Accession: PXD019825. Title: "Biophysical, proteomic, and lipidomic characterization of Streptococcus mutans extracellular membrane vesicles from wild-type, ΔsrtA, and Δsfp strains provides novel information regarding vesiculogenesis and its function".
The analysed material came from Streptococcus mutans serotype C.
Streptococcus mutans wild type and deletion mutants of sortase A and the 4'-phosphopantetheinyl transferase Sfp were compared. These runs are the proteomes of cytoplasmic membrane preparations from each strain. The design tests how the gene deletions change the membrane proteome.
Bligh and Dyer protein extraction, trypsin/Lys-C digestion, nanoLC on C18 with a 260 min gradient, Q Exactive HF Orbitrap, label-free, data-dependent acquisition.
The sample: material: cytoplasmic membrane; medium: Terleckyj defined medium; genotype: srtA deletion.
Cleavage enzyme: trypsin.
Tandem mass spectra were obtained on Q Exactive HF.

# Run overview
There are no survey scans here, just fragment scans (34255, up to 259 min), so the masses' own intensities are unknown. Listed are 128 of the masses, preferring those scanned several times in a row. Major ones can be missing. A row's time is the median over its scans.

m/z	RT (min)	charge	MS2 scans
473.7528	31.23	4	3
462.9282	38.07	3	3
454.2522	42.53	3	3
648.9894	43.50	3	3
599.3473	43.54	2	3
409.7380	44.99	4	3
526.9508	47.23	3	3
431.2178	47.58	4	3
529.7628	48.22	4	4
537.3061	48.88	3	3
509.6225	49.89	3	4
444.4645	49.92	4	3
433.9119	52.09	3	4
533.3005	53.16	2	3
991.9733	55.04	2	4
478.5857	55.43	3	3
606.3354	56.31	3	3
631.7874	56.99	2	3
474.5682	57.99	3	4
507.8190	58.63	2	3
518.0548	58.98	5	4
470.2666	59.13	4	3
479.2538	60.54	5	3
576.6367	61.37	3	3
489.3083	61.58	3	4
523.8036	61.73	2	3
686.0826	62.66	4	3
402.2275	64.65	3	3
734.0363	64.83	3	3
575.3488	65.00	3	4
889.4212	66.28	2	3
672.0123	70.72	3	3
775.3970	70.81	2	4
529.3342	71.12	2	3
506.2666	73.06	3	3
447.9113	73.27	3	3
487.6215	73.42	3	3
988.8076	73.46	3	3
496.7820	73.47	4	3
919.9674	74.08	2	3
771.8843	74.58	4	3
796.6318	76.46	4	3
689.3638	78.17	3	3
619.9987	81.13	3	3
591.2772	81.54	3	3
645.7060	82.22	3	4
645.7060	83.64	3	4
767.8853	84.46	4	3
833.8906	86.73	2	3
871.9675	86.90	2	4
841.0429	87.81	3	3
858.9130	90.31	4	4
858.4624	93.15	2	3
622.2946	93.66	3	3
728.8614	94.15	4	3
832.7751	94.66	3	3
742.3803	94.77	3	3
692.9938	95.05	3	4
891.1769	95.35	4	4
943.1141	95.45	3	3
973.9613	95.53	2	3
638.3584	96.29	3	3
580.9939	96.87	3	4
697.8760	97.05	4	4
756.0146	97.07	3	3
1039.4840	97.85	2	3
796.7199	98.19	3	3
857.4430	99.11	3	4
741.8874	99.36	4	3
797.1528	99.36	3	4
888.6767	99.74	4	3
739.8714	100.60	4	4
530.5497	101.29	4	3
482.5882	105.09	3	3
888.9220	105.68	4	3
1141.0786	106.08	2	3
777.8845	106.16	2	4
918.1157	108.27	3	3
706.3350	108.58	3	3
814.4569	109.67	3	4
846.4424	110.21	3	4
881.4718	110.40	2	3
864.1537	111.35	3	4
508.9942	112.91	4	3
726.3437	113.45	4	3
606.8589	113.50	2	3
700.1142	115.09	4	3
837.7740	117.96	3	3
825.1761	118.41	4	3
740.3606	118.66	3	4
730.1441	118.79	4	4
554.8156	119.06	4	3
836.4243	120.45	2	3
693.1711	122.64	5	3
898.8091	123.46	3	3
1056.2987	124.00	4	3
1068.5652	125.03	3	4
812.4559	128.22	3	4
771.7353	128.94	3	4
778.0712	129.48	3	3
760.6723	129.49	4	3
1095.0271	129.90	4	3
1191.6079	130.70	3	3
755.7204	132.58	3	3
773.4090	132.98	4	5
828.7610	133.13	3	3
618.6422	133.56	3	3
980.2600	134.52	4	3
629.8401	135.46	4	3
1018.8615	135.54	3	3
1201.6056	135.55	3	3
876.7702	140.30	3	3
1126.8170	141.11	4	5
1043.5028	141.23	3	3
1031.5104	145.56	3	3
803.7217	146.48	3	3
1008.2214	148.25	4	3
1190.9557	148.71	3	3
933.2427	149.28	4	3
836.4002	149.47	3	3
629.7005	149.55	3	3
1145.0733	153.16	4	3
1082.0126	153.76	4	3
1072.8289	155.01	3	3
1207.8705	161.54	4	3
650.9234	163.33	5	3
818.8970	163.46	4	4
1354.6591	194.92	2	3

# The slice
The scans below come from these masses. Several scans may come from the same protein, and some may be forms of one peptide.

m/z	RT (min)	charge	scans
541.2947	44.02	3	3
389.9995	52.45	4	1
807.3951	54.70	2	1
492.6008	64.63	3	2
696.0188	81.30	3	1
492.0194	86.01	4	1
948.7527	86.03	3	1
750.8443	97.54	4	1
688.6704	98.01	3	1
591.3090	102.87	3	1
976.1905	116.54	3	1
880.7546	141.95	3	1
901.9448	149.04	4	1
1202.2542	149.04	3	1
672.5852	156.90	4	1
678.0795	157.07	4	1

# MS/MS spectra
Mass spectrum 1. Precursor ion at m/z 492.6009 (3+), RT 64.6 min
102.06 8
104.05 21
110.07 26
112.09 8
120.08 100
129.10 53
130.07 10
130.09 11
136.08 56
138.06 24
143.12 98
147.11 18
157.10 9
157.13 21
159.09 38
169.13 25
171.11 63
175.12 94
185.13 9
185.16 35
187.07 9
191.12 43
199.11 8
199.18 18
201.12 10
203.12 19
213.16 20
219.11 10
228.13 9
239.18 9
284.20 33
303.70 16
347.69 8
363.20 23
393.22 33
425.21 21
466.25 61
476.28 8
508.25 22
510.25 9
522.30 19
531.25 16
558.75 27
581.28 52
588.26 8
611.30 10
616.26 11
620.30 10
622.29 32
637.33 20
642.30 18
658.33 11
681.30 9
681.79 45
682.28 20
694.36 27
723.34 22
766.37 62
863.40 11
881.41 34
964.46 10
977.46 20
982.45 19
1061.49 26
Interpretation: VAIIPTGTTNDFAR (prob. 99%)
Protein: Diacylglycerol kinase (IGS65_001005, A0AAX1K3L6)
Peak identities: y1 at 175.12, y3 at 393.22, y4 at 508.25, y5 at 622.29, y6 at 723.34, y8 at 881.41, y9 at 982.45, b2 at 171.11, b3 at 284.20, y8-H2O at 863.40, y10-H2O at 1061.49, y10-H2O²⁺ at 531.25, a2 at 143.12, immonium R-NH3 at 112.09, immonium F at 120.08

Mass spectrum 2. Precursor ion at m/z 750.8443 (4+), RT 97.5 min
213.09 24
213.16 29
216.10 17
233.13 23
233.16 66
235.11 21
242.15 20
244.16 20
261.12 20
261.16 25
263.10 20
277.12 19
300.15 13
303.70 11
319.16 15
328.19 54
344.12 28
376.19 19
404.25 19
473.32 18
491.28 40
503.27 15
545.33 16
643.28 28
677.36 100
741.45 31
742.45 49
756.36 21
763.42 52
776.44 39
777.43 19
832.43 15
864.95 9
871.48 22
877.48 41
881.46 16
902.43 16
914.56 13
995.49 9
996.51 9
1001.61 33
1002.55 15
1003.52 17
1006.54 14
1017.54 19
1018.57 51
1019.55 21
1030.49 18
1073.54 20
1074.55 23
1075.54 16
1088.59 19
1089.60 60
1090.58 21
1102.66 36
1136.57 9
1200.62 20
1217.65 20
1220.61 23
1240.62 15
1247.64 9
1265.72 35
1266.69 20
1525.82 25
Interpretation: LGEPDVLSQSM(+15.99)SSDKEEM(+15.99)QTVWSSGIK (prob. 90%)
Protein: DUF3862 domain-containing protein (SMU_1196c, Q8DTX1)
Peak identities: y4 at 404.25, y5 at 491.28, y6 at 677.36, y7 at 776.44, y8 at 877.48, y9²⁺ at 503.27, b3 at 300.15

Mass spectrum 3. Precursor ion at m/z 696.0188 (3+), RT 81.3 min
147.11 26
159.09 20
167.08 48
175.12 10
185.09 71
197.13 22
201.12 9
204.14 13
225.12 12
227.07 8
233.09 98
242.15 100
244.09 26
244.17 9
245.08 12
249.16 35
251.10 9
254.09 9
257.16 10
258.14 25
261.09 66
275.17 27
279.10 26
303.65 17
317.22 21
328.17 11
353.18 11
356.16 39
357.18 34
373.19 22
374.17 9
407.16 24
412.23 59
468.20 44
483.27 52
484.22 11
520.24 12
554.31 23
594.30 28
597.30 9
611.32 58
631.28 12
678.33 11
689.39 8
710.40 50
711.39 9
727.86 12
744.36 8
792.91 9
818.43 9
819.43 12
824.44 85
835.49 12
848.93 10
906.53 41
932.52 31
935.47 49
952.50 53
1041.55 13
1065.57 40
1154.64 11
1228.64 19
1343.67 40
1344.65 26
Interpretation: EMLQLQDYLQNVQAHQK (prob. 99%)
Protein: Putative transcriptional regulator MtlR (mtlR, Q02425)
Peak identities: y1 at 147.11, y2 at 275.17, y3 at 412.23, y4 at 483.27, y5 at 611.32, y6 at 710.40, y7 at 824.44, y8 at 952.50, y9 at 1065.57, y10 at 1228.64, y11 at 1343.67, y13²⁺ at 792.91, b2 at 261.09, b3 at 374.17, y2-H2O at 257.16, y2-NH3 at 258.14, y5-NH3 at 594.30, y8-NH3 at 935.47, y12-NH3²⁺ at 727.86, b3-H2O at 356.16, b4-H2O at 484.22, a2 at 233.09, int(LQ) at 242.15, int(QD) at 244.09, int(DY-CO) at 251.10, int(DY) at 279.10, int(LQD) at 357.18, int(MLQ) at 373.19, int(QDY) at 407.16, int(LQDY) at 520.24

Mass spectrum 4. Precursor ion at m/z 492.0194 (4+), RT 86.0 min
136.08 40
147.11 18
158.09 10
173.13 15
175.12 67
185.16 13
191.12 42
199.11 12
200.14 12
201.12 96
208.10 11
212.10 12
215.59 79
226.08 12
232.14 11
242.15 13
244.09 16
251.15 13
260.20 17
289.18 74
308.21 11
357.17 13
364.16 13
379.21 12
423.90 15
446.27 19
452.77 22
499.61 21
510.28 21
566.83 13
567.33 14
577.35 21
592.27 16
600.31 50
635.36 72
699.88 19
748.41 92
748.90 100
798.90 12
Interpretation: LQDIPEHIDIVDVFRR (prob. 99%)
Protein: CoA-binding protein (IGS65_006360, A0AAX1K0T3)
Peak identities: y1 at 175.12, y4 at 577.35, y4²⁺ at 289.18, y7²⁺ at 452.77, y8²⁺ at 510.28, y9²⁺ at 566.83, y10²⁺ at 635.36, y10³⁺ at 423.90, y11²⁺ at 699.88, y12²⁺ at 748.41, b2 at 242.15, b3 at 357.17, y1-NH3 at 158.09, int(PEH) at 364.16, int(PEHID) at 592.27, y9²⁺+i at 567.33, y12²⁺+i at 748.90

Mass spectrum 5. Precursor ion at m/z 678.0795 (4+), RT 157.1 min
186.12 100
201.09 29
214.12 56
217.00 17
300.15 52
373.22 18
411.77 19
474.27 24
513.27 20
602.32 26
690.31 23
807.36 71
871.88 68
Interpretation: NVAEVLDILESFGYETSAFQTTPR with a sodium ion in place of a proton (+21.982 Da) (unlocalised) (prob. 40%); or something unlisted (prob. 60%)
Protein: Diacylglycerol kinase (IGS65_001005, A0AAX1K3L6), if the peptide is right
Peak identities: y3 at 373.22, y4 at 474.27, y5 at 602.32, y12²⁺ at 690.31, y14²⁺ at 807.36, y15²⁺ at 871.88, b2 at 214.12, b5 at 513.27, a2 at 186.12, int(AE) at 201.09, int(VAE) at 300.15

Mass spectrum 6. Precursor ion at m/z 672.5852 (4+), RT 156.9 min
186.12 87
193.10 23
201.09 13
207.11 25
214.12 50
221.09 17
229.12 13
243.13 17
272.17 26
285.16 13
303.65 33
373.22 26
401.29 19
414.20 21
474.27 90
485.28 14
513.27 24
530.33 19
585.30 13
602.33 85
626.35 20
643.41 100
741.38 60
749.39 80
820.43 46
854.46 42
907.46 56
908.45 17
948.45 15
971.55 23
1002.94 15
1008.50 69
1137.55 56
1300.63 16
Interpretation: NVAEVLDILESFGYETSAFQTTPR (prob. 99%)
Protein: Diacylglycerol kinase (IGS65_001005, A0AAX1K3L6)
Peak identities: y2 at 272.17, y3 at 373.22, y4 at 474.27, y5 at 602.33, y6 at 749.39, y7 at 820.43, y8 at 907.46, y9 at 1008.50, y10 at 1137.55, y11 at 1300.63, b2 at 214.12, b3 at 285.16, b4 at 414.20, b5 at 513.27, b6 at 626.35, b7 at 741.38, b8 at 854.46, y5-NH3 at 585.30, a2 at 186.12, int(GY-CO) at 193.10, int(AE) at 201.09, int(GY) at 221.09, int(EV) at 229.12, int(LE) at 243.13

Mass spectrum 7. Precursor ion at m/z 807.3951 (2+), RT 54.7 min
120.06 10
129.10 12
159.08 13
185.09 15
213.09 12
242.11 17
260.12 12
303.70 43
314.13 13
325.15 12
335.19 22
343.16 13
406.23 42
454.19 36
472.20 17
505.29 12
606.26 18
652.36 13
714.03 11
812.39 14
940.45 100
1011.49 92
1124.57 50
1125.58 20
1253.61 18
Interpretation: TGTTELAGAC(+57.02)FVATSK (prob. 99%)
Protein: serine-type D-Ala-D-Ala carboxypeptidase (dacA, Q8DW26)
Peak identities: y3 at 335.19, y4 at 406.23, y5 at 505.29, y6 at 652.36, y7 at 812.39, y9 at 940.45, y10 at 1011.49, y11 at 1124.57, y12 at 1253.61, b2 at 159.08, b3 at 260.12, y1-H2O at 129.10, b3-H2O at 242.11, b4-H2O at 343.16, b5-H2O at 472.20

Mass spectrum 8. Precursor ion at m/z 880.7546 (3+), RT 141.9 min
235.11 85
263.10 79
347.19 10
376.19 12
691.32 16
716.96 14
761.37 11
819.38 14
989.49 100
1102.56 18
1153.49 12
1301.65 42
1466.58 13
Interpretation: DFIETDADVFWAQLGLQSQEAEK (prob. 90%)
Protein: CoA-binding protein (IGS65_006360, A0AAX1K0T3)
Peak identities: y3 at 347.19, y6 at 691.32, y7 at 819.38, y9 at 989.49, y10 at 1102.56, y12 at 1301.65, b2 at 263.10, b3 at 376.19, b10 at 1153.49, a2 at 235.11

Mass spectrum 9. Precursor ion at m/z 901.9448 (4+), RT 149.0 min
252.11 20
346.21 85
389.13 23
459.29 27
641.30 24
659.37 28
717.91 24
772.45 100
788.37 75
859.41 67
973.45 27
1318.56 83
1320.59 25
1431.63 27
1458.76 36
Interpretation: NHIEFFANTDEISDDAITLDTEELVLEAIAQK (prob. 90%)
Protein: Diacylglycerol kinase (IGS65_001005, A0AAX1K3L6)
Peak identities: y3 at 346.21, y4 at 459.29, y6 at 659.37, y7 at 772.45, y13 at 1458.76, b2 at 252.11, b5 at 641.30, b6 at 788.37, b7 at 859.41, b8 at 973.45, b11 at 1318.56, int(SDDA) at 389.13

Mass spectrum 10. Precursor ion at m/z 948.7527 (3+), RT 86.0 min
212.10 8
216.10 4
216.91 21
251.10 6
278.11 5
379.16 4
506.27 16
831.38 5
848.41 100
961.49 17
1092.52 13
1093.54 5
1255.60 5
Interpretation: TNSDFSGNKMETYNYMLPNMPYAR (prob. 90%)
Protein: serine-type D-Ala-D-Ala carboxypeptidase (dacA, Q8DW26)
Peak identities: y4 at 506.27, y7 at 848.41, y8 at 961.49, y9 at 1092.52, y10 at 1255.60, b2 at 216.10, y7-NH3 at 831.38, int(PN) at 212.10, int(YN) at 278.11, int(TYN) at 379.16

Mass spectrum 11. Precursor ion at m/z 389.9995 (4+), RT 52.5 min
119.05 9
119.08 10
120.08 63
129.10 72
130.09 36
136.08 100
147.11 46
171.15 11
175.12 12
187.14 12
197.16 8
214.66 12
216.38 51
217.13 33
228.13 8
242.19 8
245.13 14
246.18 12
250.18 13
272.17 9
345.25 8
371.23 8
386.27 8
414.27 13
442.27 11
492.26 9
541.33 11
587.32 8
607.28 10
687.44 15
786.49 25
Interpretation: IKTIAPFVDKVVVK (prob. 90%)
Protein: Putative transcriptional regulator MtlR (mtlR, Q02425)
Peak identities: y1 at 147.11, y2 at 246.18, y3 at 345.25, y6 at 687.44, b2 at 242.19, y1-H2O at 129.10, y1-NH3 at 130.09, int(KTIA) at 414.27, int(VDKV) at 442.27, int(PFVDK) at 587.32, immonium F at 120.08

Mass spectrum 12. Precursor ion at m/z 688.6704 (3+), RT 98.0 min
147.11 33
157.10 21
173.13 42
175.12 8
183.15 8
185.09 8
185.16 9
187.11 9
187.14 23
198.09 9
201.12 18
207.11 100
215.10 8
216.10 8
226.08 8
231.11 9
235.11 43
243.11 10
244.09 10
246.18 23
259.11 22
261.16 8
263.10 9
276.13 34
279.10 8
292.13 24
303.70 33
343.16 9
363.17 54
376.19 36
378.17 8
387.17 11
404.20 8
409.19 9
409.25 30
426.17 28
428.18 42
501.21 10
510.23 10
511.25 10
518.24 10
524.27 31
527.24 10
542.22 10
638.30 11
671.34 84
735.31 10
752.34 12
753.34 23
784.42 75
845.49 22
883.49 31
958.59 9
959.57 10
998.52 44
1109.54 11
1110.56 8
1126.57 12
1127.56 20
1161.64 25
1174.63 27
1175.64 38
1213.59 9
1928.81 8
Interpretation: AYQFQNPSQDVIFDYVK selected as M+2 (prob. 99%)
Protein: CoA-binding protein (IGS65_006360, A0AAX1K0T3)
Peak identities: y1 at 147.11, y2 at 246.18, y3 at 409.25, y4 at 524.27, y5 at 671.34, y6 at 784.42, y7 at 883.49, y8 at 998.52, y9 at 1126.57, y10 at 1213.59, b2 at 235.11, b3 at 363.17, b4 at 510.23, b5 at 638.30, b6 at 752.34, y9-NH3 at 1109.54, b6-NH3 at 735.31, a2 at 207.11, int(PS-CO) at 157.10, int(PS) at 185.09, int(DV-CO) at 187.11, int(SQ-H2O) at 198.09, int(DV) at 215.10, int(SQ) at 216.10, int(QN) at 243.11, int(QD) at 244.09, int(IF) at 261.16, int(FD) at 263.10, int(QF) at 276.13, int(DY) at 279.10, int(YQ) at 292.13, int(IFD) at 376.19, int(DYV) at 378.17, int(FDY) at 426.17, int(PSQD) at 428.18, int(QFQN) at 518.24, int(PSQDV) at 527.24, b6+i at 753.34

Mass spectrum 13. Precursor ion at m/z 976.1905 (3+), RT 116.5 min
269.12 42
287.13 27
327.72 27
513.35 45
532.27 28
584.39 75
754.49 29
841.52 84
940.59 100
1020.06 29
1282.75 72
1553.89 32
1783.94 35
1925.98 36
Interpretation: ASQAGFDLVIAAGGDGTINEVVSGIAPLKR (prob. 90%)
Protein: Diacylglycerol kinase (IGS65_001005, A0AAX1K3L6)
Peak identities: y4 at 513.35, y5 at 584.39, y7 at 754.49, y8 at 841.52, y9 at 940.59, y12 at 1282.75, y15 at 1553.89, b3 at 287.13, b3-H2O at 269.12

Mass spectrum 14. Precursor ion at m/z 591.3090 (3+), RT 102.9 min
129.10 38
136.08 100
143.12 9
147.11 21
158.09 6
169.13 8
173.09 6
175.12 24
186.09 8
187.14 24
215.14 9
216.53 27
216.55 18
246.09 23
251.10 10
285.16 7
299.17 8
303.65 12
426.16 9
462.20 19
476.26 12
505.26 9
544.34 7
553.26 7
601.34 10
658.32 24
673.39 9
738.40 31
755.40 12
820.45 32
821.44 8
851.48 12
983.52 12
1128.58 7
Interpretation: SSSATIELYFENGLLK (prob. 90%)
Protein: DUF3862 domain-containing protein (SMU_1196c, Q8DTX1)
Peak identities: y1 at 147.11, y3²⁺ at 187.14, y5 at 544.34, y6 at 673.39, y7 at 820.45, y8 at 983.52, y1-H2O at 129.10, int(NGL) at 285.16, immonium Y at 136.08

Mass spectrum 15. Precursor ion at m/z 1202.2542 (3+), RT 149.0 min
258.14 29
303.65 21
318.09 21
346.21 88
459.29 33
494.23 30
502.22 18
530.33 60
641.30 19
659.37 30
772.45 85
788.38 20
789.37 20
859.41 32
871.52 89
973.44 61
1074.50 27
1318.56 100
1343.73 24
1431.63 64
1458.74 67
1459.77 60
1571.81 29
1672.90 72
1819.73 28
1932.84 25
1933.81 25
Same neutral mass as scan 9, at another charge and at about the same time. Shared peaks include scan 9's b7, b8, b11, y3, y4, y6, y7 and y13.
Interpretation: NHIEFFANTDEISDDAITLDTEELVLEAIAQK (prob. 99%)
Protein: Diacylglycerol kinase (IGS65_001005, A0AAX1K3L6)
Peak identities: y3 at 346.21, y4 at 459.29, y5 at 530.33, y6 at 659.37, y7 at 772.45, y8 at 871.52, y12 at 1343.73, y13 at 1458.74, y15 at 1672.90, b4 at 494.23, b5 at 641.30, b6 at 788.38, b7 at 859.41, b8 at 973.44, b9 at 1074.50, b11 at 1318.56, b12 at 1431.63, b17 at 1932.84, y2-NH3 at 258.14, int(SDD) at 318.09

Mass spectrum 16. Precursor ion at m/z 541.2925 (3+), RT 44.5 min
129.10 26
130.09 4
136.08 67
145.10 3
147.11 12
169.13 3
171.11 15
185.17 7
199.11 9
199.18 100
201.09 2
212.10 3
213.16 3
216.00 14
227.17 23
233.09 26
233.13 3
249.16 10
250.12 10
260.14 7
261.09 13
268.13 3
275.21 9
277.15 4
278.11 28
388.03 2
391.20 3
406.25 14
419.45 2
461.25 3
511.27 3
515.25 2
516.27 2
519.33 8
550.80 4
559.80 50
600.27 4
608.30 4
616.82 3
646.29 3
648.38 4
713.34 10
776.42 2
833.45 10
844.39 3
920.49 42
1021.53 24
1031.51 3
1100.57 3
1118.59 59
Interpretation: LIYNPTSGQEIMKK (prob. 99%)
Protein: Diacylglycerol kinase (IGS65_001005, A0AAX1K3L6)
Peak identities: y1 at 147.11, y2 at 275.21, y3 at 406.25, y4 at 519.33, y5 at 648.38, y6 at 776.42, y7 at 833.45, y8 at 920.49, y9 at 1021.53, y9²⁺ at 511.27, y10 at 1118.59, y10²⁺ at 559.80, y11²⁺ at 616.82, b2 at 227.17, y1-H2O at 129.10, y1-NH3 at 130.09, y10-H2O at 1100.57, y10-H2O²⁺ at 550.80, y11-NH3²⁺ at 608.30, a2 at 199.18, int(PT-CO) at 171.11, int(PT) at 199.11, int(NP) at 212.10, int(IY-CO) at 249.16, int(YN-CO) at 250.12, int(MK) at 260.14, int(IY) at 277.15, int(YN) at 278.11, int(IYN) at 391.20, immonium Y at 136.08

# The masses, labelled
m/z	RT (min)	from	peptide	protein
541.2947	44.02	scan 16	LIYNPTSGQEIMKK	Diacylglycerol kinase (A0AAX1K3L6)
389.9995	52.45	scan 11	IKTIAPFVDKVVVK	mtlR
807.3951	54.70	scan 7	TGTTELAGAC(+57.02)FVATSK	dacA
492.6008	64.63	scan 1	VAIIPTGTTNDFAR	Diacylglycerol kinase (A0AAX1K3L6)
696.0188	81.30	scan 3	EMLQLQDYLQNVQAHQK	mtlR
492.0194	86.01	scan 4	LQDIPEHIDIVDVFRR	CoA-binding protein (A0AAX1K0T3)
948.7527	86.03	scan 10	TNSDFSGNKMETYNYMLPNMPYAR	dacA
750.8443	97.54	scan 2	LGEPDVLSQSM(+15.99)SSDKEEM(+15.99)QTVWSSGIK	DUF3862 domain-containing protein (Q8DTX1)
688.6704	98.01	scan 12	AYQFQNPSQDVIFDYVK selected as M+2	CoA-binding protein (A0AAX1K0T3)
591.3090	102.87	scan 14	SSSATIELYFENGLLK	DUF3862 domain-containing protein (Q8DTX1)
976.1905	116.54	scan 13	ASQAGFDLVIAAGGDGTINEVVSGIAPLKR	Diacylglycerol kinase (A0AAX1K3L6)
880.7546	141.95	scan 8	DFIETDADVFWAQLGLQSQEAEK	CoA-binding protein (A0AAX1K0T3)
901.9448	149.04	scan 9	NHIEFFANTDEISDDAITLDTEELVLEAIAQK	Diacylglycerol kinase (A0AAX1K3L6)
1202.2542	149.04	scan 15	NHIEFFANTDEISDDAITLDTEELVLEAIAQK	Diacylglycerol kinase (A0AAX1K3L6)
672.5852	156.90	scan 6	NVAEVLDILESFGYETSAFQTTPR	Diacylglycerol kinase (A0AAX1K3L6)
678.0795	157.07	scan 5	NVAEVLDILESFGYETSAFQTTPR with a sodium ion in place of a proton (+21.982 Da); the site is not settled (only a guess)	Diacylglycerol kinase (A0AAX1K3L6), if the peptide is right

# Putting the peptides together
- Scans 1, 6, 9, 13, 15 and 16: 5 peptides of Diacylglycerol kinase (IGS65_001005, A0AAX1K3L6). These scans cover residues 10-47, 58-87, 91-104 and 298-329 of its 347 residues. Scan 5 may belong here too.
- Scans 2 and 14: 2 peptides of DUF3862 domain-containing protein (SMU_1196c, Q8DTX1). These scans cover residues 154-180 and 183-198 of its 206 residues.
- Scans 3 and 11: 2 peptides of Putative transcriptional regulator MtlR (mtlR, Q02425). These scans cover residues 405-418 and 456-472 of its 650 residues.
- Scans 4, 8 and 12: 3 peptides of CoA-binding protein (IGS65_006360, A0AAX1K0T3). These scans cover residues 2-18, 71-86 and 96-118 of its 142 residues.
- Scans 7 and 10: 2 peptides of serine-type D-Ala-D-Ala carboxypeptidase (dacA, Q8DW26). These scans cover residues 210-233 and 241-256 of its 414 residues.